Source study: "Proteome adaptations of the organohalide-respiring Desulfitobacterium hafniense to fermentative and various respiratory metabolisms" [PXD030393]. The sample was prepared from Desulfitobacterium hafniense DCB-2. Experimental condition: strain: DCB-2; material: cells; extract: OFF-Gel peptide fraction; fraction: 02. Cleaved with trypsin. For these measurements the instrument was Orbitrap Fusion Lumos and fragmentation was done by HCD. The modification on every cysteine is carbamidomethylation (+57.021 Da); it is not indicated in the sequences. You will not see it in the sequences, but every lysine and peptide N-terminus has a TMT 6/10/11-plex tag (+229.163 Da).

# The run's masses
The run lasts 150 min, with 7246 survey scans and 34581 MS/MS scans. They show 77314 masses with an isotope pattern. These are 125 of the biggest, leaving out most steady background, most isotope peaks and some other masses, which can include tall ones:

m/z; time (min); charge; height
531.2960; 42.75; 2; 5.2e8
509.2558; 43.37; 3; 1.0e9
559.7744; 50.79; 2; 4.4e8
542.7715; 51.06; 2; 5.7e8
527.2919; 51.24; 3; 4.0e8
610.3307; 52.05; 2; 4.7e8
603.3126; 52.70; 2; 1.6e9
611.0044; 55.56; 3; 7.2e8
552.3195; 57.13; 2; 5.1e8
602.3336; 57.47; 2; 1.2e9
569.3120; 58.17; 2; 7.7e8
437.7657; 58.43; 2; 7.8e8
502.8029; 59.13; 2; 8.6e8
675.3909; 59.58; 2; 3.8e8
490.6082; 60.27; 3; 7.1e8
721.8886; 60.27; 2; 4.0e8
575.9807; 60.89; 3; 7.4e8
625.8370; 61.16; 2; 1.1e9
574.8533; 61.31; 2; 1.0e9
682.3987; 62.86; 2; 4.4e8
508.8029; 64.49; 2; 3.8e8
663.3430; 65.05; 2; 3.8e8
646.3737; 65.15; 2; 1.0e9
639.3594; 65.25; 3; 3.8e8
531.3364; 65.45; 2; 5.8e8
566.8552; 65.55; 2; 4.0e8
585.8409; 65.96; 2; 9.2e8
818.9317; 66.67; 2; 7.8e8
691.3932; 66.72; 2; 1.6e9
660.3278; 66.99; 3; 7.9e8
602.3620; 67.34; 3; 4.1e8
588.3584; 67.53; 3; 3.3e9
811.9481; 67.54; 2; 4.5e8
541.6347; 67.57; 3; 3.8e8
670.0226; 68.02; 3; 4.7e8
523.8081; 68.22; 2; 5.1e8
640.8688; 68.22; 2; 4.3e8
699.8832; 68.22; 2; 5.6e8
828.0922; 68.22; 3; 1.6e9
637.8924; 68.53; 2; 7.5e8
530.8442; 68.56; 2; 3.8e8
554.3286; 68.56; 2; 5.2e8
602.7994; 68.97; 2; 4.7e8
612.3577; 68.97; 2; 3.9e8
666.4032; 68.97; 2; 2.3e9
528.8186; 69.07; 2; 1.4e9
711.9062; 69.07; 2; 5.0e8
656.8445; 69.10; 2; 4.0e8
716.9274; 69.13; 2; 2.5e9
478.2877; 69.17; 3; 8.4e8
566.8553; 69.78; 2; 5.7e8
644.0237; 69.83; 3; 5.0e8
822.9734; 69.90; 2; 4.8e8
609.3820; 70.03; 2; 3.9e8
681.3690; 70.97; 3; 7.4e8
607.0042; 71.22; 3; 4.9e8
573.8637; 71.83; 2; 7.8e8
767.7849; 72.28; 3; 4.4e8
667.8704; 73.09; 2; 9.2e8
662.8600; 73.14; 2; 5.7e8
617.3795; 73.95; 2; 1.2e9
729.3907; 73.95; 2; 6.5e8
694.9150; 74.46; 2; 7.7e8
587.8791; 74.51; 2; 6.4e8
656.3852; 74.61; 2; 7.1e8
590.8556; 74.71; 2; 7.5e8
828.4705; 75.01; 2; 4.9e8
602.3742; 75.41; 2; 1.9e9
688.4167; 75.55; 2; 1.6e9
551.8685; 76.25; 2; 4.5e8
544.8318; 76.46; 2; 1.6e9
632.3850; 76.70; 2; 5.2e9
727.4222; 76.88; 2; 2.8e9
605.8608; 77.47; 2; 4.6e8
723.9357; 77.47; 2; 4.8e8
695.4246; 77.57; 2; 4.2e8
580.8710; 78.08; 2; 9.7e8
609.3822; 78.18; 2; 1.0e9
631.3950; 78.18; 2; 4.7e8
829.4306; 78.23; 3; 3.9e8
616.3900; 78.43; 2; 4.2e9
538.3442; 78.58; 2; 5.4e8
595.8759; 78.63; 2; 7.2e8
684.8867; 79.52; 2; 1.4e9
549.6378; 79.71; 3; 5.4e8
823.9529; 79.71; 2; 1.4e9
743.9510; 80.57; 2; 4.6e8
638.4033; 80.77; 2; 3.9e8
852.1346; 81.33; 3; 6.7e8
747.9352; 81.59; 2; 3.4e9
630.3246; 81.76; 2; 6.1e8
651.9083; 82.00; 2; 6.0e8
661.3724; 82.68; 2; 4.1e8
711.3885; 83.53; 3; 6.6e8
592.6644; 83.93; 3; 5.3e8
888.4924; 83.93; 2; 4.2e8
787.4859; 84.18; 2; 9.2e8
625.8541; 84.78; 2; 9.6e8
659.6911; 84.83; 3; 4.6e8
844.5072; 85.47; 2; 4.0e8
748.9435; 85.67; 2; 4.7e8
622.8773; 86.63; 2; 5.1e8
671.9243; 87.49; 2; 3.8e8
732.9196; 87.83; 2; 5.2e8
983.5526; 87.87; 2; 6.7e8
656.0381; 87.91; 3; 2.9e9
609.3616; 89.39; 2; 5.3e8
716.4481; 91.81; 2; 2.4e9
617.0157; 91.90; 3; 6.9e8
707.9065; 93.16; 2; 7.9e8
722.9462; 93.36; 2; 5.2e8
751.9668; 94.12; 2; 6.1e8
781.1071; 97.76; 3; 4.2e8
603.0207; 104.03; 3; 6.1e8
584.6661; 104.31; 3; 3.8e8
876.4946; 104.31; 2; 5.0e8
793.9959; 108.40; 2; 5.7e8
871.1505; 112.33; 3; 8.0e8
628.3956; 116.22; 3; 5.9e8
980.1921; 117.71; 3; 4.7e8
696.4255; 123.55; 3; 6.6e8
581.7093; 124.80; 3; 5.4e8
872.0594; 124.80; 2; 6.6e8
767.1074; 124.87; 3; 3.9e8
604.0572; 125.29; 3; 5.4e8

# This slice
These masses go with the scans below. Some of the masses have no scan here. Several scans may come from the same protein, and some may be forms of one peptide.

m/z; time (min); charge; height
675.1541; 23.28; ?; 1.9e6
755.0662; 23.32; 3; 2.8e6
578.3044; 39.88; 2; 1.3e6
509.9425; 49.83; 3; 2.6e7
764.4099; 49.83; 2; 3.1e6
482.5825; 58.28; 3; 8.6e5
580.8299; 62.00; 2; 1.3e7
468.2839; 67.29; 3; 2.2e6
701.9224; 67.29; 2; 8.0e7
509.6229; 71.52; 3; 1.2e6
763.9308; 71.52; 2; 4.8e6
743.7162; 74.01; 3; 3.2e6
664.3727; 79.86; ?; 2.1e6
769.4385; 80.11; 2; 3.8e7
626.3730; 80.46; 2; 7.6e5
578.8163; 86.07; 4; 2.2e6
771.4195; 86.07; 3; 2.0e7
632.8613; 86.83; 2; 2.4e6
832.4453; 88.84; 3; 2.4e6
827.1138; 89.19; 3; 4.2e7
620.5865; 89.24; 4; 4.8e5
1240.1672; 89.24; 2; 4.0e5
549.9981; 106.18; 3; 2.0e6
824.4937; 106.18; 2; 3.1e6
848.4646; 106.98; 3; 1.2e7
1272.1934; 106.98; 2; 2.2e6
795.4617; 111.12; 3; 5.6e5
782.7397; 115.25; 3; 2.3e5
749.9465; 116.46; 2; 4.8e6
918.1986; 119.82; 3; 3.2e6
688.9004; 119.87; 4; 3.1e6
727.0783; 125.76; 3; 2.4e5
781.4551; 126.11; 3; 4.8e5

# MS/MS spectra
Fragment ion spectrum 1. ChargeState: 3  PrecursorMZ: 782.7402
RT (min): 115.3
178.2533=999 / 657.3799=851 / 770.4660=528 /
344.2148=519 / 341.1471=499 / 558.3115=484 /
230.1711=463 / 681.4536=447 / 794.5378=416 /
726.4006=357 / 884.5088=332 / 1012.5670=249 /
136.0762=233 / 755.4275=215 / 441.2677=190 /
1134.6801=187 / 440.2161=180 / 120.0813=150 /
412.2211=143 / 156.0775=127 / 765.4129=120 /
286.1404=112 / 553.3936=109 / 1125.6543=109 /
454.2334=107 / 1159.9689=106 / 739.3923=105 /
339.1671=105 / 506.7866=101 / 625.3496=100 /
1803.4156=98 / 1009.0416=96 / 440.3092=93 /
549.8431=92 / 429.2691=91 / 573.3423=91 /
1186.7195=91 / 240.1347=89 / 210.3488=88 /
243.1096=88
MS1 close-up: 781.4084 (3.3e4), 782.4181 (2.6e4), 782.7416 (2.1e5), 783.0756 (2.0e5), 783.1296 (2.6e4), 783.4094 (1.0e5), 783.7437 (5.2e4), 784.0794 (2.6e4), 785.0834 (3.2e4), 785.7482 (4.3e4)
Putative peptide: QAEVINQLVEGLYQQM(ox)TH
Confidence: fairly confident
Source protein: Acid phosphatase/vanadium-dependent haloperoxidase related (Dhaf_3490, B8FQ47)
Interpreted peaks: 136.0762 (imm. Y) | 156.0775 (y1) | 230.1711 (whole tag) | 286.1404 (internal-VEG) | 429.2691 (b2) | 558.3115 (b3) | 657.3799 (b4) | 770.4660 (b5) | 884.5088 (b6) | 1012.5670 (b7) | 1125.6543 (b8)

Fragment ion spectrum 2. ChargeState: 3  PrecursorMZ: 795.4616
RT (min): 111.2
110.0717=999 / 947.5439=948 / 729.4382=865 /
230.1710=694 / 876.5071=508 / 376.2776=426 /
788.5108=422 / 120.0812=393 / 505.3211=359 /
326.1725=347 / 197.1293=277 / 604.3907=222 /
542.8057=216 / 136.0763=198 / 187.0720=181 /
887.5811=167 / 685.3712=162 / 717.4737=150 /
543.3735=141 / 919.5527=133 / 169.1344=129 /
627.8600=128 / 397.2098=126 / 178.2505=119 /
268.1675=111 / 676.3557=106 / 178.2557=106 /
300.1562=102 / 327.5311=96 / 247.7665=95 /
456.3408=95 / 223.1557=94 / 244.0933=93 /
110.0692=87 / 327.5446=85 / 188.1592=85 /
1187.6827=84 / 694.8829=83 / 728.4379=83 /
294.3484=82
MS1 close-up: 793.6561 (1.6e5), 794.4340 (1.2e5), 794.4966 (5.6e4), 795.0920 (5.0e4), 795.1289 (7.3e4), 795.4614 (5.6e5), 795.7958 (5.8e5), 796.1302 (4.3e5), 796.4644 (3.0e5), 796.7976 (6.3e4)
Putative peptide: ILSADFAHLGDQVALVEK
Confidence: confident
Source protein: Ribulose-phosphate 3-epimerase (rpe, B8FS70)
Interpreted peaks: 110.0717 (imm. H) | 120.0812 (imm. F) | 187.0720 (internal-AD) | 230.1710 (whole tag) | 244.0933 (internal-DQ) | 376.2776 (y1) | 456.3408 (b2) | 505.3211 (y2) | 542.8057 (b8^2) | 543.3735 (b3) | 604.3907 (y3) | 627.8600 (b10^2) | 685.3712 (b11^2) | 717.4737 (y4) | 729.4382 (b5) | 788.5108 (y5) | 876.5071 (b6) | 887.5811 (y6) | 919.5527 (a7) | 947.5439 (b7) | 1187.6827 (y9)

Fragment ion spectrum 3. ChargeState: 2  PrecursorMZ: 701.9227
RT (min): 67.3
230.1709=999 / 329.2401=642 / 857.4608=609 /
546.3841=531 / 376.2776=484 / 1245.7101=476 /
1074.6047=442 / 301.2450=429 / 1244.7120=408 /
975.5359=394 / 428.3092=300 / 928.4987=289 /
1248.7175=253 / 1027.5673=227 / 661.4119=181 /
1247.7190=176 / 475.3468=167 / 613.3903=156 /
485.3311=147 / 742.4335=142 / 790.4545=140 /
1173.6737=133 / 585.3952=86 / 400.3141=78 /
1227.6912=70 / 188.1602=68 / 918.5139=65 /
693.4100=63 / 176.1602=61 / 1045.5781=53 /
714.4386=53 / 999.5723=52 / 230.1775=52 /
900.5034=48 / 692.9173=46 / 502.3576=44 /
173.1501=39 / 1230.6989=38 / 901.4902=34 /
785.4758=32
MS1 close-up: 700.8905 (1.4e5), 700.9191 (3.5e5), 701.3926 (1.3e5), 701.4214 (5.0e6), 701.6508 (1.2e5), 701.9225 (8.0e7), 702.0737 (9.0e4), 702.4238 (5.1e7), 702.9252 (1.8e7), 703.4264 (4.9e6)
Putative peptide: VVGQEDAVK
Confidence: confident
Source protein: ATPase AAA-2 domain protein (Dhaf_0389, B8G1T3)
Interpreted peaks: 230.1709 (whole tag) | 301.2450 (a1) | 329.2401 (b1) | 376.2776 (y1) | 400.3141 (a2) | 428.3092 (b2) | 475.3468 (y2) | 485.3311 (b3) | 546.3841 (y3) | 585.3952 (a4) | 613.3903 (b4) | 661.4119 (y4) | 692.9173 (prec-18^2) | 693.4100 (prec-17^2) | 714.4386 (a5) | 742.4335 (b5) | 790.4545 (y5) | 857.4608 (b6) | 900.5034 (y6-18) | 901.4902 (y6-17) | 918.5139 (y6) | 928.4987 (b7) | 975.5359 (y7) | 999.5723 (a8) | 1027.5673 (b8) | 1074.6047 (y8)

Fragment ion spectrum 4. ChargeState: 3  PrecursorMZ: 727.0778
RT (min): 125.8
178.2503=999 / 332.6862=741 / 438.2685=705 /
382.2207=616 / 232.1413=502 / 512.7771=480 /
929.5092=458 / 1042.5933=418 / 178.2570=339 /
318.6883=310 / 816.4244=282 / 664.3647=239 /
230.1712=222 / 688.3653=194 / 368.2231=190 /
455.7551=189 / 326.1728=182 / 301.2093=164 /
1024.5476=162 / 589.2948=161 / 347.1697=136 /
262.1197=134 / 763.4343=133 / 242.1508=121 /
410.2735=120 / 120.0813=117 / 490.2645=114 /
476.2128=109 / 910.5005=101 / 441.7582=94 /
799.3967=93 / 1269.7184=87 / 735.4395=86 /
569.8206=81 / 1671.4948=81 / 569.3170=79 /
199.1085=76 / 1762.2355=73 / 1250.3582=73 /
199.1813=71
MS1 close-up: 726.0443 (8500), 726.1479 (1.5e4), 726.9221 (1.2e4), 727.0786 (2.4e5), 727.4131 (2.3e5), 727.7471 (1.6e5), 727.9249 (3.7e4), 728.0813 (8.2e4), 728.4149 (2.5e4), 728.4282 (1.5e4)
Putative peptide: AHPEVFNILLQVLEDGR
Confidence: confident
Source protein: ATPase AAA-2 domain protein (Dhaf_0389, B8G1T3)
Interpreted peaks: 120.0813 (imm. F) | 230.1712 (whole tag) | 232.1413 (y2) | 242.1508 (internal-LQ) | 262.1197 (internal-FN) | 301.2093 (b1) | 326.1728 (internal-PEV) | 332.6862 (b4^2) | 347.1697 (y3) | 382.2207 (b5^2) | 410.2735 (a2) | 438.2685 (b2) | 455.7551 (b6^2) | 476.2128 (y4) | 512.7771 (b7^2) | 569.3170 (b8^2) | 569.8206 (b8^2 M+1) | 589.2948 (y5) | 664.3647 (b4) | 688.3653 (y6) | 735.4395 (a5) | 763.4343 (b5) | 799.3967 (y7-17) | 816.4244 (y7) | 910.5005 (b6) | 929.5092 (y8) | 1024.5476 (b7) | 1042.5933 (y9) | 1269.7184 (y11)

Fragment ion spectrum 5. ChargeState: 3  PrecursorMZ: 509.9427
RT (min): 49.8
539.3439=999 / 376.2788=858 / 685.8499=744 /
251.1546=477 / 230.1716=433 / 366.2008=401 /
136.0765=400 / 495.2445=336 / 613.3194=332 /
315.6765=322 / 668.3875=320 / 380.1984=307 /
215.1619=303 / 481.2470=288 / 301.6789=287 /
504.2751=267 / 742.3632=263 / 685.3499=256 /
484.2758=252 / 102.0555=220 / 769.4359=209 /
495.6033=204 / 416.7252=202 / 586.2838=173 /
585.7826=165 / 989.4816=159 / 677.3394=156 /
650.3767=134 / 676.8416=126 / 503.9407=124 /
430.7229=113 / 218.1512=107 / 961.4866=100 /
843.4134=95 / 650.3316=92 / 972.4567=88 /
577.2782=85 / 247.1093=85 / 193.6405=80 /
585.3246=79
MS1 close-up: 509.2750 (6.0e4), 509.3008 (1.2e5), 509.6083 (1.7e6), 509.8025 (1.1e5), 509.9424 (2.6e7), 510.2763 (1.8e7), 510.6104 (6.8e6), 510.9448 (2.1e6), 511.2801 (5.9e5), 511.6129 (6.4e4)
Putative peptide: RDEETEYK
Confidence: confident
Source protein: ATPase AAA-2 domain protein (Dhaf_0389, B8G1T3)
Interpreted peaks: 102.0555 (imm. E) | 136.0765 (imm. Y) | 193.6405 (b1^2) | 230.1716 (whole tag) | 251.1546 (b2^2) | 315.6765 (b3^2) | 376.2788 (y1) | 380.1984 (b4^2) | 430.7229 (b5^2) | 484.2758 (b2-17) | 495.2445 (b6^2) | 503.9407 (prec-18^3) | 539.3439 (y2) | 613.3194 (b3-17) | 650.3767 (y3-18) | 668.3875 (y3) | 742.3632 (b4-17) | 769.4359 (y4) | 843.4134 (b5-17) | 961.4866 (a6) | 972.4567 (b6-17) | 989.4816 (b6)

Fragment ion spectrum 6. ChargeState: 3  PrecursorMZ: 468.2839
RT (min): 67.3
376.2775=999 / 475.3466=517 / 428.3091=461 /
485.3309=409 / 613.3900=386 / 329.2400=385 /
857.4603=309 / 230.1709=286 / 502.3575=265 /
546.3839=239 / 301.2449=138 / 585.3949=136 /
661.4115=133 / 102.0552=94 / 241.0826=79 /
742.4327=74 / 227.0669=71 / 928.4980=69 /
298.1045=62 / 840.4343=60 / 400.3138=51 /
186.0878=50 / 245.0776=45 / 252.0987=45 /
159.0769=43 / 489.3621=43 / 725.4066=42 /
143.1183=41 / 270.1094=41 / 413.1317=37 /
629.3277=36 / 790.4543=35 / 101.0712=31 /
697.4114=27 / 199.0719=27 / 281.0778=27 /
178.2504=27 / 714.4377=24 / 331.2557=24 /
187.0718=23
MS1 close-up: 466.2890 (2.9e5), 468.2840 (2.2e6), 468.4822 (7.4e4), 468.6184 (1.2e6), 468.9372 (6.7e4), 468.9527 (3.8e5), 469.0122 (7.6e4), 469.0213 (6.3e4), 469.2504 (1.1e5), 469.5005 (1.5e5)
Same neutral mass as scan 3, in a different charge state and at about the same time. Shared peaks include that scan's b5, b6, b7, y1, y2, y3, y4 and y5.
Putative peptide: VVGQEDAVK
Confidence: confident
Source protein: ATPase AAA-2 domain protein (Dhaf_0389, B8G1T3)
Interpreted peaks: 101.0712 (imm. Q) | 102.0552 (imm. E) | 159.0769 (internal-DA-28) | 186.0878 (internal-GQ) | 187.0718 (internal-DA) | 227.0669 (internal-ED-18) | 230.1709 (whole tag) | 245.0776 (internal-ED) | 301.2449 (a1) | 329.2400 (b1) | 376.2775 (y1) | 400.3138 (a2) | 428.3091 (b2) | 475.3466 (y2) | 485.3309 (b3) | 546.3839 (y3) | 585.3949 (a4) | 613.3900 (b4) | 661.4115 (y4) | 714.4377 (a5) | 725.4066 (b5-17) | 742.4327 (b5) | 790.4543 (y5) | 840.4343 (b6-17) | 857.4603 (b6) | 928.4980 (b7)

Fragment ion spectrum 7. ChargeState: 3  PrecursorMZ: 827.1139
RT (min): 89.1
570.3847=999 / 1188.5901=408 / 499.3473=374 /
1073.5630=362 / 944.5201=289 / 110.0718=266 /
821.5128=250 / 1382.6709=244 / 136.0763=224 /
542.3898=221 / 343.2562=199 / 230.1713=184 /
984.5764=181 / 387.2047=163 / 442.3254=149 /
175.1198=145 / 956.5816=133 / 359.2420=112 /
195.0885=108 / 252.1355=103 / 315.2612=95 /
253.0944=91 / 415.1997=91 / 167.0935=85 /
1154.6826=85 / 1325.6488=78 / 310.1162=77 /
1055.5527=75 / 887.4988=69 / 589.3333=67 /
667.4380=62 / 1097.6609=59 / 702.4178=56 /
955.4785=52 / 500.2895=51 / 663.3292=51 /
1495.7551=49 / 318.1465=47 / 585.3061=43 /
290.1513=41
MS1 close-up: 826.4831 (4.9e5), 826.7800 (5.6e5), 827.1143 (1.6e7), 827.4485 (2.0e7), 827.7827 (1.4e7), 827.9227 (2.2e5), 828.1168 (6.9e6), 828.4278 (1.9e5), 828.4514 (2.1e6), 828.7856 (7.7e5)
Putative peptide: LVGAPPGYIGHDEGGQLTEAIR
Confidence: confident
Source protein: ATPase AAA-2 domain protein (Dhaf_0389, B8G1T3)
Interpreted peaks: 110.0718 (imm. H) | 136.0763 (imm. Y) | 167.0935 (internal-GH-28) | 175.1198 (y1) | 195.0885 (internal-GH) | 230.1713 (whole tag) | 252.1355 (internal-PPG) | 253.0944 (internal-HD) | 310.1162 (internal-GHD) | 315.2612 (a1) | 318.1465 (internal-PGY) | 343.2562 (b1) | 359.2420 (y3) | 415.1997 (internal-PPGY) | 442.3254 (b2) | 499.3473 (b3) | 542.3898 (a4) | 570.3847 (b4) | 585.3061 (internal-PPGYIG) | 589.3333 (y5) | 663.3292 (y12^2) | 667.4380 (b5) | 702.4178 (y6) | 821.5128 (b7) | 887.4988 (y8) | 944.5201 (y9) | 955.4785 (y18^2) | 956.5816 (a8) | 984.5764 (b8) | 1055.5527 (y10-18) | 1073.5630 (y10) | 1097.6609 (b9) | 1154.6826 (b10) | 1188.5901 (y11) | 1325.6488 (y12) | 1382.6709 (y13) | 1495.7551 (y14)

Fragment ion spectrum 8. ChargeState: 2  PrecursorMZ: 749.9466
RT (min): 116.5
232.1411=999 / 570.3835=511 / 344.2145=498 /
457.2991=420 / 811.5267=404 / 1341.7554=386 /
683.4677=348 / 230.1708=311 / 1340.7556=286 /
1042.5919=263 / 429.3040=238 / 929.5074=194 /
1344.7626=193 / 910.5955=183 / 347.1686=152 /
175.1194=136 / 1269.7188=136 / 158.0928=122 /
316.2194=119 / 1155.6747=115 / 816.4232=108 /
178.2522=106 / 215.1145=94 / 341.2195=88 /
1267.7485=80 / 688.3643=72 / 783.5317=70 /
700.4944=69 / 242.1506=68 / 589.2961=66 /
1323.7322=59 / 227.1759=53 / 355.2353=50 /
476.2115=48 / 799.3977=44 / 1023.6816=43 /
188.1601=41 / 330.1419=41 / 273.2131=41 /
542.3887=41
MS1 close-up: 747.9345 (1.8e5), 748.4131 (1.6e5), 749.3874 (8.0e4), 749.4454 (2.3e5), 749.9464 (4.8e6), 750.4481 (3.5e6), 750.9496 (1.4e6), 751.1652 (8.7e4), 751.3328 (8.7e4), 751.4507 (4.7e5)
Compared with scan 4, this peptide measures about 680.33 Da lighter. Shared peaks include that scan's y2, y3, y4, y5, y6, y7, y8 and y9. Moved by the same mass: scan 4's b7 to 344.2145 (b1 here).
Putative peptide: NILLQVLEDGR
Confidence: confident
Source protein: ATPase AAA-2 domain protein (Dhaf_0389, B8G1T3)
Interpreted peaks: 158.0928 (y1-17) | 175.1194 (y1) | 215.1145 (y2-17) | 227.1759 (internal-IL) | 230.1708 (whole tag) | 232.1411 (y2) | 242.1506 (internal-LQ) | 316.2194 (a1) | 330.1419 (y3-17) | 341.2195 (internal-LQV) | 344.2145 (b1) | 347.1686 (y3) | 355.2353 (internal-LLQ) | 429.3040 (a2) | 457.2991 (b2) | 476.2115 (y4) | 542.3887 (a3) | 570.3835 (b3) | 589.2961 (y5) | 683.4677 (b4) | 688.3643 (y6) | 783.5317 (a5) | 799.3977 (y7-17) | 811.5267 (b5) | 816.4232 (y7) | 910.5955 (b6) | 929.5074 (y8) | 1023.6816 (b7) | 1042.5919 (y9) | 1155.6747 (y10) | 1267.7485 (b9)

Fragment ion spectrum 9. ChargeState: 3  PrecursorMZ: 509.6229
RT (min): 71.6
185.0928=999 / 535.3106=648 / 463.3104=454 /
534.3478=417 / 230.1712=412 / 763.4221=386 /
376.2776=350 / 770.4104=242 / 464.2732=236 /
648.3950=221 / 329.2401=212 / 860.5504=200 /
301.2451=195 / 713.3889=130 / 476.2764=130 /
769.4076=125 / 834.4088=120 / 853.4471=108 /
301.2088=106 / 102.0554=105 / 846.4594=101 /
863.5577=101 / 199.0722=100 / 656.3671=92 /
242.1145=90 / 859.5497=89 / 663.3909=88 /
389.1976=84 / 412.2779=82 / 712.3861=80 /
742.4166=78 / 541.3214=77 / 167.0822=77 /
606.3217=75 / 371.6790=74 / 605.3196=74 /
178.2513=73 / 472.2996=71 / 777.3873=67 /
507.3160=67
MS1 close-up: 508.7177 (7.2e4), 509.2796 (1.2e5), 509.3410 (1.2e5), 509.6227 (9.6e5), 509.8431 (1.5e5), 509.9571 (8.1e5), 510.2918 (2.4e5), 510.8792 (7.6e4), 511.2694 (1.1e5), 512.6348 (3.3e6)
Putative peptide: AYAIDTEASK
Confidence: confident
Source protein: AAA ATPase central domain protein (Dhaf_3309, B8G2H7)
Interpreted peaks: 102.0554 (imm. E) | 230.1712 (whole tag) | 301.2088 (b1) | 376.2776 (y1) | 463.3104 (y2) | 464.2732 (b2) | 507.3160 (a3) | 534.3478 (y3) | 535.3106 (b3) | 605.3196 (y9-17^2) | 648.3950 (b4) | 663.3909 (y4) | 763.4221 (b5) | 846.4594 (b6-18)

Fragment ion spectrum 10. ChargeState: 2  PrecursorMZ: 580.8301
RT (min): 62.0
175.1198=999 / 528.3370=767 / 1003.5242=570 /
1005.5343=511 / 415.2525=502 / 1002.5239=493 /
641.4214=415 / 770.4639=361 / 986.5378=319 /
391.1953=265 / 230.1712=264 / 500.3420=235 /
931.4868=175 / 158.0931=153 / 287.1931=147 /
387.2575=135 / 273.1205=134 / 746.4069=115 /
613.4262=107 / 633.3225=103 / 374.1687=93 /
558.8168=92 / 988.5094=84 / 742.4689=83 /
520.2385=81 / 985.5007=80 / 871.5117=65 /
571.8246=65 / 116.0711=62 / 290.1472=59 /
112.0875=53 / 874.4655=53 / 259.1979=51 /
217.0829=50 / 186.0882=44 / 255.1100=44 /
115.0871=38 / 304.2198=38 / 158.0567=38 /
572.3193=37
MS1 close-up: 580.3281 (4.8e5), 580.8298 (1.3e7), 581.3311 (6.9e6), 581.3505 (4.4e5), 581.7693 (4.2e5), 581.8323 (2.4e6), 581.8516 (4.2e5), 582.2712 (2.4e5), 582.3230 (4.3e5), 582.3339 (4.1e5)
Putative peptide: GQLIETDR
Confidence: confident
Source protein: AAA ATPase central domain protein (Dhaf_3309, B8G2H7)
Interpreted peaks: 112.0875 (imm. R-17) | 158.0931 (y1-17) | 175.1198 (y1) | 217.0829 (internal-TD) | 230.1712 (whole tag) | 259.1979 (a1) | 273.1205 (y2-17) | 287.1931 (b1) | 290.1472 (y2) | 374.1687 (y3-17) | 387.2575 (a2) | 391.1953 (y3) | 415.2525 (b2) | 500.3420 (a3) | 520.2385 (y4) | 528.3370 (b3) | 571.8246 (prec-18^2) | 572.3193 (prec-17^2) | 613.4262 (a4) | 633.3225 (y5) | 641.4214 (b4) | 742.4689 (a5) | 746.4069 (y6) | 770.4639 (b5) | 871.5117 (b6) | 874.4655 (y7) | 986.5378 (b7)

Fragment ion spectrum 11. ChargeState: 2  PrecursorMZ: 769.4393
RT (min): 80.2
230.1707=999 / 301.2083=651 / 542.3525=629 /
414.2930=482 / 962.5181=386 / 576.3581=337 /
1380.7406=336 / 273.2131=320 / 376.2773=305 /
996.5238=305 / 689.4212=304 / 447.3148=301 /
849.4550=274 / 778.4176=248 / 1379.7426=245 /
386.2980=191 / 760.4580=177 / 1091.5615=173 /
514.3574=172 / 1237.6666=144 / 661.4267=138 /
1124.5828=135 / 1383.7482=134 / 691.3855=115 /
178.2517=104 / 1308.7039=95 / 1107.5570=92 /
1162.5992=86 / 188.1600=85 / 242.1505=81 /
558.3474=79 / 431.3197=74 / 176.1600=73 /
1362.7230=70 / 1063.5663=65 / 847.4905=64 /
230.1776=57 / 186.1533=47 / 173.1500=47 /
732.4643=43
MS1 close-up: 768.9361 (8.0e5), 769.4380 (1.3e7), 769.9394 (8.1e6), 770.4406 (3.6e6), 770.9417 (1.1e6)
Putative peptide: ALQFASDEAK
Confidence: confident
Source protein: ATPase AAA-2 domain protein (Dhaf_0389, B8G1T3)
Interpreted peaks: 230.1707 (whole tag) | 242.1505 (internal-LQ) | 273.2131 (a1) | 301.2083 (b1) | 376.2773 (y1) | 386.2980 (a2) | 414.2930 (b2) | 447.3148 (y2) | 514.3574 (a3) | 542.3525 (b3) | 558.3474 (y3-18) | 576.3581 (y3) | 661.4267 (a4) | 689.4212 (b4) | 691.3855 (y4) | 732.4643 (a5) | 760.4580 (b5) | 778.4176 (y5) | 847.4905 (b6) | 849.4550 (y6) | 962.5181 (b7) | 996.5238 (y7) | 1063.5663 (a8) | 1091.5615 (b8) | 1107.5570 (y8-17) | 1124.5828 (y8) | 1162.5992 (b9) | 1237.6666 (y9)

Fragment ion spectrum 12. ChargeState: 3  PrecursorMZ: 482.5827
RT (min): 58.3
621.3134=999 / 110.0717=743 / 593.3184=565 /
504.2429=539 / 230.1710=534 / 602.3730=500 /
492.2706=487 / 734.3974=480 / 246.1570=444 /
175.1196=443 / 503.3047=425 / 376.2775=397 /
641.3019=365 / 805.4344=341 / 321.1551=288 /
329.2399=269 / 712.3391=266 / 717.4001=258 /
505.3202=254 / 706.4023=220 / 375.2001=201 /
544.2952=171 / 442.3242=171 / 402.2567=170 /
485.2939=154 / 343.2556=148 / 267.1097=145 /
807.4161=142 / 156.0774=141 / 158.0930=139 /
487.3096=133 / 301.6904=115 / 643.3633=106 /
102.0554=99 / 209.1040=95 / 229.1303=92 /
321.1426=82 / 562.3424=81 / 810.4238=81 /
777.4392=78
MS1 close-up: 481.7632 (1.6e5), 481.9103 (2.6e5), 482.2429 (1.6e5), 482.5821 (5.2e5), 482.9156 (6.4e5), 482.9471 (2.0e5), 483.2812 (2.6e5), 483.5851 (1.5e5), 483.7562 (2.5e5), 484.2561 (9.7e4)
Putative peptide: VM(diox)ELAHEEAR
Confidence: fairly confident
Source protein: ATPase AAA-2 domain protein (Dhaf_0389, B8G1T3)
Interpreted peaks: 102.0554 (imm. E) | 110.0717 (imm. H) | 158.0930 (y1-17) | 175.1196 (y1) | 209.1040 (internal-AH) | 229.1303 (y2-17) | 230.1710 (whole tag) | 246.1570 (y2) | 267.1097 (internal-HE) | 321.1551 (y5^2) | 329.2399 (b1) | 375.2001 (y3) | 492.2706 (b2) | 504.2429 (y4) | 593.3184 (a3) | 621.3134 (b3) | 641.3019 (y5) | 706.4023 (a4) | 712.3391 (y6) | 734.3974 (b4) | 777.4392 (a5) | 805.4344 (b5) | 807.4161 (y7-18)

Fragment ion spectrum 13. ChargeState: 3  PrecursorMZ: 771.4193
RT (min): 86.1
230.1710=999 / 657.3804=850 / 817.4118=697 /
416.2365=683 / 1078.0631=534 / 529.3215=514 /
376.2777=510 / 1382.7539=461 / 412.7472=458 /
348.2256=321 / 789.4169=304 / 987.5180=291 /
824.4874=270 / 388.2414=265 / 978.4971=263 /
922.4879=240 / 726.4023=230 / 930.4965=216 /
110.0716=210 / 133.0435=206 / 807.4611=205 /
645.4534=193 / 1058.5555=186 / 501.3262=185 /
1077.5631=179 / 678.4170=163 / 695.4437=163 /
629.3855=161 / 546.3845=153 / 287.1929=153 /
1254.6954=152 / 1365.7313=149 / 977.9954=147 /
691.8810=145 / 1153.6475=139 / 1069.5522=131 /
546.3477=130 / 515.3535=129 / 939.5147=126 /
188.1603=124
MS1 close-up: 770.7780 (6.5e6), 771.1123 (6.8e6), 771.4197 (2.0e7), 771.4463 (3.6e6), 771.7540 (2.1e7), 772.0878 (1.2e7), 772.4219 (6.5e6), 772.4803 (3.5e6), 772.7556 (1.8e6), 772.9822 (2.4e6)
Putative peptide: GELQCIGATTLDEYRK
Confidence: confident
Source protein: ATPase AAA-2 domain protein (Dhaf_0389, B8G1T3)
Interpreted peaks: 133.0435 (imm. C(cam)) | 230.1710 (whole tag) | 287.1929 (b1) | 348.2256 (y3^2) | 376.2777 (y1) | 388.2414 (a2) | 412.7472 (y4^2) | 416.2365 (b2) | 501.3262 (a3) | 515.3535 (y2-17) | 529.3215 (b3) | 629.3855 (a4) | 657.3804 (b4) | 678.4170 (y3-17) | 691.8810 (y10^2) | 695.4437 (y3) | 789.4169 (a5) | 807.4611 (y4-17) | 817.4118 (b5) | 824.4874 (y4) | 922.4879 (y5-17) | 930.4965 (b6) | 939.5147 (y5) | 987.5180 (b7) | 1058.5555 (b8) | 1153.6475 (y7) | 1254.6954 (y8) | 1365.7313 (y10-17) | 1382.7539 (y10)

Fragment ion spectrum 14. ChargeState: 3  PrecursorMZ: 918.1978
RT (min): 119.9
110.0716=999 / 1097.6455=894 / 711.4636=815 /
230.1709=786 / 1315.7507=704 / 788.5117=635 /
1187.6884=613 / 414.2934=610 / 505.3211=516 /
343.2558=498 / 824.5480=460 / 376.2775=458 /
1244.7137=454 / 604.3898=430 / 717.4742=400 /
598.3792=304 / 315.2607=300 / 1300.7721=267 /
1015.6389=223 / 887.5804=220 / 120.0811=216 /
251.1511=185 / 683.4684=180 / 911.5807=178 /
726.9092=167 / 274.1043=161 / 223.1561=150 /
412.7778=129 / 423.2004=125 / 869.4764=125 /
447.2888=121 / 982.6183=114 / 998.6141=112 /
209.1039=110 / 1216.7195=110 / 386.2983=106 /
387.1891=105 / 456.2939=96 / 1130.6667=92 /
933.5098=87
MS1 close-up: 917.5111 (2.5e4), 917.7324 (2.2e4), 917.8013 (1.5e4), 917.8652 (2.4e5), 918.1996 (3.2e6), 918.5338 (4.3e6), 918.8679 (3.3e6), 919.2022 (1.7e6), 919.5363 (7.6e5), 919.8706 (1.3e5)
Relative to scan 2, the neutral mass is about 368.21 Da heavier. The peaks in common include scan 2's y1, y2, y3, y4, y5, y6 and y9. Moved by the same mass: scan 2's b2 to 824.5480 (b6 here), b3 to 911.5807 (b7 here), b5 to 1097.6455 (b9 here), b6 to 1244.7137 (b10 here), b7 to 1315.7507 (b11 here).
Putative peptide: IAPSILSADFAHLGDQVALVEK
Confidence: confident
Source protein: Ribulose-phosphate 3-epimerase (rpe, B8FS70)
Interpreted peaks: 110.0716 (imm. H) | 120.0811 (imm. F) | 209.1039 (internal-AH) | 223.1561 (internal-HL-28) | 230.1709 (whole tag) | 251.1511 (internal-HL) | 274.1043 (internal-SAD) | 315.2607 (a1) | 343.2558 (b1) | 376.2775 (y1) | 386.2983 (a2) | 387.1891 (internal-LSAD) | 414.2934 (b2) | 423.2004 (internal-HLGD) | 505.3211 (y2) | 598.3792 (b4) | 604.3898 (y3) | 683.4684 (a5) | 711.4636 (b5) | 717.4742 (y4) | 726.9092 (b12^2) | 788.5117 (y5) | 824.5480 (b6) | 869.4764 (b15^2) | 887.5804 (y6) | 911.5807 (b7) | 933.5098 (b16^2) | 982.6183 (b8) | 998.6141 (y7-17) | 1015.6389 (y7) | 1097.6455 (b9) | 1130.6667 (y8) | 1187.6884 (y9) | 1216.7195 (a10) | 1244.7137 (b10) | 1300.7721 (y10) | 1315.7507 (b11)

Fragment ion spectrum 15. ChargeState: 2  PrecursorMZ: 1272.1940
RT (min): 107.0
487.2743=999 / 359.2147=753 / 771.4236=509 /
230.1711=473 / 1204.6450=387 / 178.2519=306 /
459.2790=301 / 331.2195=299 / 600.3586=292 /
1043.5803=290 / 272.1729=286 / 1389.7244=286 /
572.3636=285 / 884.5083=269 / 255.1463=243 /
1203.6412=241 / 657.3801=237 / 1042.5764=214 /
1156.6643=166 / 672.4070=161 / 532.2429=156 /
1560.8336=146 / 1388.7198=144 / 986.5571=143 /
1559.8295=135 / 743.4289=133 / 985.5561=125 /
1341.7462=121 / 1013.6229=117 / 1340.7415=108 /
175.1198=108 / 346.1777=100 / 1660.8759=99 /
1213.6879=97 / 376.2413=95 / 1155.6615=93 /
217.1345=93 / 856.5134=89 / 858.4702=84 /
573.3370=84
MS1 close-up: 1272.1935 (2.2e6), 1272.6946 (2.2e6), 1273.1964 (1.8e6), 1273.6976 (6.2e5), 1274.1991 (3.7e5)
Putative peptide: EQIGNLTGIGQPFTGEVSLTPR
Confidence: confident
Source protein: ATPase AAA-2 domain protein (Dhaf_0389, B8G1T3)
Interpreted peaks: 175.1198 (y1) | 230.1711 (whole tag) | 255.1463 (y2-17) | 272.1729 (y2) | 331.2195 (a1) | 346.1777 (internal-PFT) | 359.2147 (b1) | 459.2790 (a2) | 487.2743 (b2) | 532.2429 (internal-PFTGE) | 572.3636 (a3) | 573.3370 (y5) | 600.3586 (b3) | 657.3801 (b4) | 672.4070 (y6) | 743.4289 (a5) | 771.4236 (b5) | 856.5134 (a6) | 858.4702 (y8) | 884.5083 (b6) | 985.5561 (b7) | 986.5571 (b7 M+1) | 1042.5764 (b8) | 1155.6615 (b9) | 1203.6412 (y11) | 1340.7415 (b11) | 1341.7462 (b11 M+1) | 1388.7198 (y13)

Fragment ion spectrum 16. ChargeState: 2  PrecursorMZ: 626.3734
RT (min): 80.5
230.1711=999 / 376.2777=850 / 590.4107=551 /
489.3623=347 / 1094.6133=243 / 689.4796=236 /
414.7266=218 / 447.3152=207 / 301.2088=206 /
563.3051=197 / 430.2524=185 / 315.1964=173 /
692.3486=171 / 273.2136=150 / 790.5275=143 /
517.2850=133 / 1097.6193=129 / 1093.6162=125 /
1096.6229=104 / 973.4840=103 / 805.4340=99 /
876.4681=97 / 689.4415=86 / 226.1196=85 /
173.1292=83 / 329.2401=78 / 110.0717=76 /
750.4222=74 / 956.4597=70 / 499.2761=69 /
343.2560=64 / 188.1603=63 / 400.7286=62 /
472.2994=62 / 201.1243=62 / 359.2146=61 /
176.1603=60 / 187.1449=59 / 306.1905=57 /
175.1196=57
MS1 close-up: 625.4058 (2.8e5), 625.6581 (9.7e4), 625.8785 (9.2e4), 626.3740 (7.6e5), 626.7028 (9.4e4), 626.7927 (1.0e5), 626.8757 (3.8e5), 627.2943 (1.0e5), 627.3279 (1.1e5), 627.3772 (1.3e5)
Putative peptide: AFDEIAK
Confidence: confident
Source protein: DNA-directed RNA polymerase subunit omega (rpoZ, B8FSC1)
Interpreted peaks: 230.1711 (whole tag) | 273.2136 (a1) | 301.2088 (b1) | 376.2777 (y1) | 447.3152 (y2) | 563.3051 (b3) | 689.4415 (y4) | 692.3486 (b4) | 805.4340 (b5) | 876.4681 (b6)

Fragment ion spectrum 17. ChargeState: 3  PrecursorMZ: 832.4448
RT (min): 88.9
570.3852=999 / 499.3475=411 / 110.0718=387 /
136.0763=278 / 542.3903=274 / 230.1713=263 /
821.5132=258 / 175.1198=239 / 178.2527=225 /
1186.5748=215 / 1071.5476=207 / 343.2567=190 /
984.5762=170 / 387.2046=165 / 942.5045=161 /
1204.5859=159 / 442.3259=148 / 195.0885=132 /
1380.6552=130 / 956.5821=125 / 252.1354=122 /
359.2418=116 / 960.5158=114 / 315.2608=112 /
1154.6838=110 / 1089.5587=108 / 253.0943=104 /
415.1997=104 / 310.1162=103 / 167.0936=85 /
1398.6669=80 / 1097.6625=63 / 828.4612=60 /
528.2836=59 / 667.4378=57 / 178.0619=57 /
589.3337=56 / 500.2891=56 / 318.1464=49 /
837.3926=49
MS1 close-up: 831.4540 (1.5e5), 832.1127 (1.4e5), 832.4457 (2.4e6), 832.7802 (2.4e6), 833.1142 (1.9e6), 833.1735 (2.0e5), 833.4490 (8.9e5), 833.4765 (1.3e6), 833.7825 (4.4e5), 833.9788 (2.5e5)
Putative peptide: unknown

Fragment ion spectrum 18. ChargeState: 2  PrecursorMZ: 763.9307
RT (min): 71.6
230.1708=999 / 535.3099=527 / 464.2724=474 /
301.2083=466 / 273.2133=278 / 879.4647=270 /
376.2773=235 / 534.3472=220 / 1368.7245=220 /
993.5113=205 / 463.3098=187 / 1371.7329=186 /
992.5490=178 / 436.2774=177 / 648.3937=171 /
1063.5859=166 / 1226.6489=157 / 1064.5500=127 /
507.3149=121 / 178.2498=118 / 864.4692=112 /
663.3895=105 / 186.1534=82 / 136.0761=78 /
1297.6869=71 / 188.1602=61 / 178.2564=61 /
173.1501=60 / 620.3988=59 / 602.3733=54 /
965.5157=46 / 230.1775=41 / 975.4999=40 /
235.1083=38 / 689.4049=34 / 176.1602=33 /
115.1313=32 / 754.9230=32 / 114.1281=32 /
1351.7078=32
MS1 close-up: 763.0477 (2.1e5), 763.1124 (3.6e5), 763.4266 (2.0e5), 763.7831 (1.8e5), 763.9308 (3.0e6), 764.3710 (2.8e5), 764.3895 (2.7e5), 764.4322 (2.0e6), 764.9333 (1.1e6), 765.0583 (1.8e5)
The same neutral mass as scan 9, in a different charge state and at about the same time. The peaks in common include scan 9's b1, b2, b3, b4, y1, y2, y3 and y4.
Putative peptide: AYAIDTEASK
Confidence: confident
Source protein: AAA ATPase central domain protein (Dhaf_3309, B8G2H7)
Interpreted peaks: 136.0761 (imm. Y) | 230.1708 (whole tag) | 235.1083 (internal-YA) | 273.2133 (a1) | 301.2083 (b1) | 376.2773 (y1) | 436.2774 (a2) | 463.3098 (y2) | 464.2724 (b2) | 507.3149 (a3) | 534.3472 (y3) | 535.3099 (b3) | 620.3988 (a4) | 648.3937 (b4) | 663.3895 (y4) | 754.9230 (prec-18^2) | 864.4692 (b6) | 879.4647 (y6) | 965.5157 (a7) | 975.4999 (b7-18) | 992.5490 (y7) | 993.5113 (b7) | 1063.5859 (y8) | 1064.5500 (b8) | 1226.6489 (y9)

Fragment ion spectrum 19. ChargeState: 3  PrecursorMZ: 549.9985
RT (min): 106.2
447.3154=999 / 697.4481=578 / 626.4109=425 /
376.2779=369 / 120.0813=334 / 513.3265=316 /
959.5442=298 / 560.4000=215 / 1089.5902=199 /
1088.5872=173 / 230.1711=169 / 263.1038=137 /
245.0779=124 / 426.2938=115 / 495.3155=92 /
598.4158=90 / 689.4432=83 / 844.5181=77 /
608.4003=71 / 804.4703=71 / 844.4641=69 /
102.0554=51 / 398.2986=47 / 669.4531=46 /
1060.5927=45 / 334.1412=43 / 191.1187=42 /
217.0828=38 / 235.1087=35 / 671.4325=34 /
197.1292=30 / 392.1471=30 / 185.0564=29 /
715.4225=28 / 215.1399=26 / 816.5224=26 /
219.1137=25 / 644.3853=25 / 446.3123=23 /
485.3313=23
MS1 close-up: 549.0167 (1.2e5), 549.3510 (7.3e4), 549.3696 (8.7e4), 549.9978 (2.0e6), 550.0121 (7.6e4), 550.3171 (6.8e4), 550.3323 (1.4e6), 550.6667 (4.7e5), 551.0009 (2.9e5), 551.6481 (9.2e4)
Compared with scan 16, the neutral mass is about 396.24 Da heavier. Recurring here: that scan's y1, y2 and y4. Shifted by that mass: scan 16's b1 to 697.4481 (b5 here), b3 to 959.5442 (b7 here), b4 to 1088.5872 (b8 here).
Putative peptide: PVSLAFDEIAK
Confidence: confident
Source protein: DNA-directed RNA polymerase subunit omega (rpoZ, B8FSC1)
Interpreted peaks: 102.0554 (imm. E) | 120.0813 (imm. F) | 191.1187 (internal-AF-28) | 217.0828 (internal-DE-28) | 219.1137 (internal-AF) | 230.1711 (whole tag) | 235.1087 (internal-FD-28) | 245.0779 (internal-DE) | 263.1038 (internal-FD) | 334.1412 (internal-AFD) | 376.2779 (y1) | 392.1471 (internal-FDE) | 398.2986 (a2) | 426.2938 (b2) | 447.3154 (y2) | 485.3313 (a3) | 495.3155 (b3-18) | 513.3265 (b3) | 560.4000 (y3) | 598.4158 (a4) | 608.4003 (b4-18) | 626.4109 (b4) | 669.4531 (a5) | 671.4325 (y4-18) | 689.4432 (y4) | 697.4481 (b5) | 804.4703 (y5) | 816.5224 (a6) | 844.5181 (b6) | 959.5442 (b7) | 1060.5927 (a8) | 1088.5872 (b8) | 1089.5902 (b8 M+1)

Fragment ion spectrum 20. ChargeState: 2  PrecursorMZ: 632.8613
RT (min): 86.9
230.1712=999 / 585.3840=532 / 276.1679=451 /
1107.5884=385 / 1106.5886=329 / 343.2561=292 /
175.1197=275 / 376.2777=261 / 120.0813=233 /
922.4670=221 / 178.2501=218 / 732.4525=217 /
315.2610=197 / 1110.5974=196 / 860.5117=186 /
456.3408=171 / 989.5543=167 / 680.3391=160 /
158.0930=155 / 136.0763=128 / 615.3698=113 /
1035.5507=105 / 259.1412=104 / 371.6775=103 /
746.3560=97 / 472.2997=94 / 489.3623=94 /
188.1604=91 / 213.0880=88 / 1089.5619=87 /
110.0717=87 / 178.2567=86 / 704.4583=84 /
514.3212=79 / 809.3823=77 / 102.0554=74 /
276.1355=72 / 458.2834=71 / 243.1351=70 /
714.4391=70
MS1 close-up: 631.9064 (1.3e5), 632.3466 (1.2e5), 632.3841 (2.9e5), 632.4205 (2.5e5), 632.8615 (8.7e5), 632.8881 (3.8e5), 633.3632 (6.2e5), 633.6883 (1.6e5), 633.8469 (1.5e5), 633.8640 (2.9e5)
Putative peptide: LLEFQETR
Confidence: confident
Source protein: RNA-binding S4 domain protein (Dhaf_4044, B8FT38)
Interpreted peaks: 102.0554 (imm. E) | 120.0813 (imm. F) | 158.0930 (y1-17) | 175.1197 (y1) | 230.1712 (whole tag) | 243.1351 (internal-LE) | 259.1412 (y2-17) | 276.1355 (internal-FQ) | 276.1679 (y2) | 315.2610 (a1) | 343.2561 (b1) | 456.3408 (b2) | 585.3840 (b3) | 680.3391 (y5) | 704.4583 (a4) | 714.4391 (b4-18) | 732.4525 (b4) | 809.3823 (y6) | 860.5117 (b5) | 922.4670 (y7) | 989.5543 (b6)

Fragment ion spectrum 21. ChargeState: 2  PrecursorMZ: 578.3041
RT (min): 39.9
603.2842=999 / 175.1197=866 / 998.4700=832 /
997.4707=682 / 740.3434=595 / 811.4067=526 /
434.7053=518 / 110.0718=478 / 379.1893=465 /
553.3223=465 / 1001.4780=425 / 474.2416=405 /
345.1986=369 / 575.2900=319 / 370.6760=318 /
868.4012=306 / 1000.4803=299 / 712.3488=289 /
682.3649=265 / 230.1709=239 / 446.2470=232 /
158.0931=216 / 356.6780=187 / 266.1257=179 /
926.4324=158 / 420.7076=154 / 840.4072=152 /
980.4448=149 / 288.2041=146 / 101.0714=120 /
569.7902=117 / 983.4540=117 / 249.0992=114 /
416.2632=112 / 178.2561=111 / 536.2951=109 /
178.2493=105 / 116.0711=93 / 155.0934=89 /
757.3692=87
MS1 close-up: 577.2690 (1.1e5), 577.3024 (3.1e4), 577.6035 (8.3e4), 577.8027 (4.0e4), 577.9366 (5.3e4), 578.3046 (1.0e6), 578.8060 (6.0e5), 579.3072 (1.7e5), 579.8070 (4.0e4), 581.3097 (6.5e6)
Putative peptide: DEEHQLR
Confidence: confident
Source protein: ATPase AAA-2 domain protein (Dhaf_0389, B8G1T3)
Interpreted peaks: 101.0714 (imm. Q) | 110.0718 (imm. H) | 158.0931 (y1-17) | 175.1197 (y1) | 230.1709 (whole tag) | 266.1257 (internal-HQ) | 288.2041 (y2) | 345.1986 (b1) | 370.6760 (b4^2) | 416.2632 (y3) | 434.7053 (b5^2) | 446.2470 (a2) | 474.2416 (b2) | 536.2951 (y4-17) | 553.3223 (y4) | 569.7902 (prec-17^2) | 575.2900 (a3) | 603.2842 (b3) | 682.3649 (y5) | 712.3488 (a4) | 740.3434 (b4) | 811.4067 (y6) | 840.4072 (a5) | 868.4012 (b5)

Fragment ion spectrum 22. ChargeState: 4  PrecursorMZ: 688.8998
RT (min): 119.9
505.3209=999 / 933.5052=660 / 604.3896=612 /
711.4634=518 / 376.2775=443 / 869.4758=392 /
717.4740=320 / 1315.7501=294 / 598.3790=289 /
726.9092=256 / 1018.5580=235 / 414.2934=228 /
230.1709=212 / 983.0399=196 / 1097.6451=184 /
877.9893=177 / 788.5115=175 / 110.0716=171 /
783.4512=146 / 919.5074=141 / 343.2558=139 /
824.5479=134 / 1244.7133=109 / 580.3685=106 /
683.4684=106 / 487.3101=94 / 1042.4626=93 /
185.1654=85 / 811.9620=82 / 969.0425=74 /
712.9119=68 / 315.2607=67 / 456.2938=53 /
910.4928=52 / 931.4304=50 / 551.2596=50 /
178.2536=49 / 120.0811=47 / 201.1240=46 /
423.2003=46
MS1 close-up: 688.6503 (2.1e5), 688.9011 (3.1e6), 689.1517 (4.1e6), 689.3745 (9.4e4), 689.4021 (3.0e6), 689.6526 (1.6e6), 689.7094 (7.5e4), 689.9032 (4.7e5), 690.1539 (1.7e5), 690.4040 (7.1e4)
Same neutral mass as scan 14, at another charge and at about the same time. Recurring here: scan 14's b12^2, b15^2, b16^2, y1, y2, y3, y4 and y5.
Putative peptide: IAPSILSADFAHLGDQVALVEK
Confidence: confident
Source protein: Ribulose-phosphate 3-epimerase (rpe, B8FS70)
Interpreted peaks: 110.0716 (imm. H) | 120.0811 (imm. F) | 201.1240 (internal-SI) | 230.1709 (whole tag) | 315.2607 (a1) | 343.2558 (b1) | 376.2775 (y1) | 414.2934 (b2) | 423.2003 (internal-HLGD) | 487.3101 (y2-18) | 505.3209 (y2) | 580.3685 (b4-18) | 598.3790 (b4) | 604.3896 (y3) | 683.4684 (a5) | 711.4634 (b5) | 717.4740 (y4) | 726.9092 (b12^2) | 783.4512 (b13^2) | 788.5115 (y5) | 811.9620 (b14^2) | 824.5479 (b6) | 869.4758 (b15^2) | 933.5052 (b16^2) | 983.0399 (b17^2) | 1018.5580 (b18^2) | 1097.6451 (b9) | 1244.7133 (b10) | 1315.7501 (b11)

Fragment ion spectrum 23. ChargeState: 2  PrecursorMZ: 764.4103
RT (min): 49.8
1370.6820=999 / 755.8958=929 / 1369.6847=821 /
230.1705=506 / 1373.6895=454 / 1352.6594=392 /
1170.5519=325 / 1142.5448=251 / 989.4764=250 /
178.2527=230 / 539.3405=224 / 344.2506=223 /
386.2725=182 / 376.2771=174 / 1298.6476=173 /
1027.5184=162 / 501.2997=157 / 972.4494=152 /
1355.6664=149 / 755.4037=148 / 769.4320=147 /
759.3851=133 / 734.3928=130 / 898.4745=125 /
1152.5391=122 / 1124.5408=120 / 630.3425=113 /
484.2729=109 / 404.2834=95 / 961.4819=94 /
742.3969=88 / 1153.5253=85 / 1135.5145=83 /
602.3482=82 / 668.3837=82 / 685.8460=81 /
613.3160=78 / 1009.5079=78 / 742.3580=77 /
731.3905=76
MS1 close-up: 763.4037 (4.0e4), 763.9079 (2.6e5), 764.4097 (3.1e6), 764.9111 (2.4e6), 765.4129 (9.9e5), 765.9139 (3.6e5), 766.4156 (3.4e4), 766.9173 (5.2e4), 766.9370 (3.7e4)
Same neutral mass as scan 5, at another charge and at about the same time. The peaks in common include that scan's b6, y1, y2, y3 and y4.
Putative peptide: RDEETEYK
Confidence: confident
Source protein: ATPase AAA-2 domain protein (Dhaf_0389, B8G1T3)
Interpreted peaks: 230.1705 (whole tag) | 376.2771 (y1) | 386.2725 (b1) | 484.2729 (b2-17) | 501.2997 (b2) | 539.3405 (y2) | 602.3482 (a3) | 613.3160 (b3-17) | 630.3425 (b3) | 668.3837 (y3) | 731.3905 (a4) | 742.3580 (b4-17) | 755.4037 (prec-18^2) | 755.8958 (prec-17^2) | 759.3851 (b4) | 769.4320 (y4) | 898.4745 (y5) | 961.4819 (a6) | 972.4494 (b6-17) | 989.4764 (b6) | 1009.5079 (y6-18) | 1027.5184 (y6) | 1124.5408 (y7-18) | 1135.5145 (b7-17) | 1142.5448 (y7) | 1152.5391 (b7)

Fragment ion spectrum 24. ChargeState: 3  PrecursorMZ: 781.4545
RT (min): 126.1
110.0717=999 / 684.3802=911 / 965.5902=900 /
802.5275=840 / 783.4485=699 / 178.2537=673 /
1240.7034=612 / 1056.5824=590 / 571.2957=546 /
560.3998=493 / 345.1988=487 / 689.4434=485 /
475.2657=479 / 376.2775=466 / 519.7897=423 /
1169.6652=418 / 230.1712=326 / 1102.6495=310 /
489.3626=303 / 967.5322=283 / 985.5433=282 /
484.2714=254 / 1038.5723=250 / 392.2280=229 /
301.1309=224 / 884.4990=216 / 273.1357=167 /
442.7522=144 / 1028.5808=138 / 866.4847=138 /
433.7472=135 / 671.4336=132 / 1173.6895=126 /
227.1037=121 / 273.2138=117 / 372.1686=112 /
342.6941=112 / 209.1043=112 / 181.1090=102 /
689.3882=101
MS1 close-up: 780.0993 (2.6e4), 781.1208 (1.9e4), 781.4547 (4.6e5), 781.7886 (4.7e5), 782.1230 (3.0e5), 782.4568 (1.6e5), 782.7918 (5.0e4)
Putative peptide: DPEIVTTALAHYLEALK
Confidence: confident
Source protein: Nickel-dependent hydrogenase large subunit (Dhaf_3270, B8G2D8)
Interpreted peaks: 110.0717 (imm. H) | 181.1090 (internal-AH-28) | 209.1043 (internal-AH) | 227.1037 (internal-PE) | 230.1712 (whole tag) | 273.1357 (internal-HY-28) | 301.1309 (internal-HY) | 345.1988 (b1) | 372.1686 (internal-AHY) | 376.2775 (y1) | 489.3626 (y2) | 560.3998 (y3) | 571.2957 (b3) | 671.4336 (y4-18) | 684.3802 (b4) | 689.3882 (b11^2) | 689.4434 (y4) | 783.4485 (b5) | 802.5275 (y5) | 866.4847 (b6-18) | 884.4990 (b6) | 965.5902 (y6) | 967.5322 (b7-18) | 985.5433 (b7) | 1028.5808 (a8) | 1038.5723 (b8-18) | 1056.5824 (b8) | 1102.6495 (y7) | 1169.6652 (b9) | 1173.6895 (y8) | 1240.7034 (b10)

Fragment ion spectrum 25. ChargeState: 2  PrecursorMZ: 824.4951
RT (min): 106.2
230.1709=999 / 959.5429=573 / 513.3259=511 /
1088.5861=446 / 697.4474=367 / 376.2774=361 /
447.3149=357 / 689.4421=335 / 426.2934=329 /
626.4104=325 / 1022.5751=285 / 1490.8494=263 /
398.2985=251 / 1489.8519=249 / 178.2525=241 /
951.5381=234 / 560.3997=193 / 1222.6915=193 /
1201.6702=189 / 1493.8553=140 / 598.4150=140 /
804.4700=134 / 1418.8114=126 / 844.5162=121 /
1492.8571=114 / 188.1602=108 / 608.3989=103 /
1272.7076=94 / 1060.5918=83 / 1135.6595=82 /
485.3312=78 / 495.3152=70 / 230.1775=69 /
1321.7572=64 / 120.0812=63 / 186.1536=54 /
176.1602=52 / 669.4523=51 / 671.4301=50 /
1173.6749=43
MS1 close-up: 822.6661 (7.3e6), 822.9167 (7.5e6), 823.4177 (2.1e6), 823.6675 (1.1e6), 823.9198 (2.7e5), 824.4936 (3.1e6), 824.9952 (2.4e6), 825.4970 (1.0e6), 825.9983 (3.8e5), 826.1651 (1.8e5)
The same neutral mass as scan 19, at another charge and at about the same time. Shared peaks include scan 19's b6, b7, b8, y1, y2, y3, y4 and y5.
Putative peptide: PVSLAFDEIAK
Confidence: confident
Source protein: DNA-directed RNA polymerase subunit omega (rpoZ, B8FSC1)
Interpreted peaks: 120.0812 (imm. F) | 230.1709 (whole tag) | 376.2774 (y1) | 398.2985 (a2) | 426.2934 (b2) | 447.3149 (y2) | 485.3312 (a3) | 495.3152 (b3-18) | 513.3259 (b3) | 560.3997 (y3) | 598.4150 (a4) | 608.3989 (b4-18) | 626.4104 (b4) | 669.4523 (a5) | 671.4301 (y4-18) | 689.4421 (y4) | 697.4474 (b5) | 804.4700 (y5) | 844.5162 (b6) | 951.5381 (y6) | 959.5429 (b7) | 1022.5751 (y7) | 1060.5918 (a8) | 1088.5861 (b8) | 1135.6595 (y8) | 1173.6749 (a9) | 1201.6702 (b9) | 1222.6915 (y9) | 1272.7076 (b10) | 1321.7572 (y10)

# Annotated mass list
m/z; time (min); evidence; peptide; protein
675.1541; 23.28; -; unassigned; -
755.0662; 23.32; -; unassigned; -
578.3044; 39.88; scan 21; DEEHQLR; ATPase AAA-2 domain protein (B8G1T3)
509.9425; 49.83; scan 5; RDEETEYK; ATPase AAA-2 domain protein (B8G1T3)
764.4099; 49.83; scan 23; RDEETEYK; ATPase AAA-2 domain protein (B8G1T3)
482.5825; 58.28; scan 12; VM(diox)ELAHEEAR; ATPase AAA-2 domain protein (B8G1T3)
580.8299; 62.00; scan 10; GQLIETDR; AAA ATPase central domain protein (B8G2H7)
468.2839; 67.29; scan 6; VVGQEDAVK; ATPase AAA-2 domain protein (B8G1T3)
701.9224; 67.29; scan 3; VVGQEDAVK; ATPase AAA-2 domain protein (B8G1T3)
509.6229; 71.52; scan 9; AYAIDTEASK; AAA ATPase central domain protein (B8G2H7)
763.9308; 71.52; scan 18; AYAIDTEASK; AAA ATPase central domain protein (B8G2H7)
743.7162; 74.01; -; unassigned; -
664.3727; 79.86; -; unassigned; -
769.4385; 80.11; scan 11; ALQFASDEAK; ATPase AAA-2 domain protein (B8G1T3)
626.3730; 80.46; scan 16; AFDEIAK; rpoZ
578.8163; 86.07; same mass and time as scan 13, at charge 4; GELQCIGATTLDEYRK; ATPase AAA-2 domain protein (B8G1T3)
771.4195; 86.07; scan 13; GELQCIGATTLDEYRK; ATPase AAA-2 domain protein (B8G1T3)
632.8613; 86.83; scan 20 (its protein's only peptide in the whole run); LLEFQETR; RNA-binding S4 domain protein (B8FT38) (rests on one peptide)
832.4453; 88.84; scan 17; unassigned; -
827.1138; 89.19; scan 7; LVGAPPGYIGHDEGGQLTEAIR; ATPase AAA-2 domain protein (B8G1T3)
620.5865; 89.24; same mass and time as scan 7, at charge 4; LVGAPPGYIGHDEGGQLTEAIR; ATPase AAA-2 domain protein (B8G1T3)
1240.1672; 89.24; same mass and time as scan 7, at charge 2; LVGAPPGYIGHDEGGQLTEAIR; ATPase AAA-2 domain protein (B8G1T3)
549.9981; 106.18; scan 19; PVSLAFDEIAK; rpoZ
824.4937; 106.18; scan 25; PVSLAFDEIAK; rpoZ
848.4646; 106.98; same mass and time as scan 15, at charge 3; EQIGNLTGIGQPFTGEVSLTPR; ATPase AAA-2 domain protein (B8G1T3)
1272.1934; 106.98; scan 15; EQIGNLTGIGQPFTGEVSLTPR; ATPase AAA-2 domain protein (B8G1T3)
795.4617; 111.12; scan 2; ILSADFAHLGDQVALVEK; rpe
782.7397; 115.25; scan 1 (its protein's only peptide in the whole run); QAEVINQLVEGLYQQM(ox)TH; Acid phosphatase/vanadium-dependent haloperoxidase related (B8FQ47) (rests on one peptide)
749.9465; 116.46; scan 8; NILLQVLEDGR; ATPase AAA-2 domain protein (B8G1T3)
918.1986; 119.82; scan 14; IAPSILSADFAHLGDQVALVEK; rpe
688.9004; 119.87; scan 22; IAPSILSADFAHLGDQVALVEK; rpe
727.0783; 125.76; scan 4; AHPEVFNILLQVLEDGR; ATPase AAA-2 domain protein (B8G1T3)
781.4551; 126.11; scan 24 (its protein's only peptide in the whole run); DPEIVTTALAHYLEALK; Nickel-dependent hydrogenase large subunit (B8G2D8) (rests on one peptide)

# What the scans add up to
- Scans 2, 14 and 22: 2 peptides of Ribulose-phosphate 3-epimerase (rpe, B8FS70). These scans cover residues 4-25 of its 224 residues.
- Scans 3, 4, 5, 6, 7, 8, 11, 12, 13, 15, 21 and 23: 10 peptides of ATPase AAA-2 domain protein (Dhaf_0389, B8G1T3). These scans cover residues 12-21, 61-82, 86-95, 315-330, 452-458, 518-526, 594-615, 630-646 and 684-691 of its 826 residues.
- Scans 9, 10 and 18: 2 peptides of AAA ATPase central domain protein (Dhaf_3309, B8G2H7). These scans cover residues 223-232 and 427-434 of its 617 residues.
- Scans 16, 19 and 25: 2 peptides of DNA-directed RNA polymerase subunit omega (rpoZ, B8FSC1). These scans cover residues 45-55 of its 68 residues.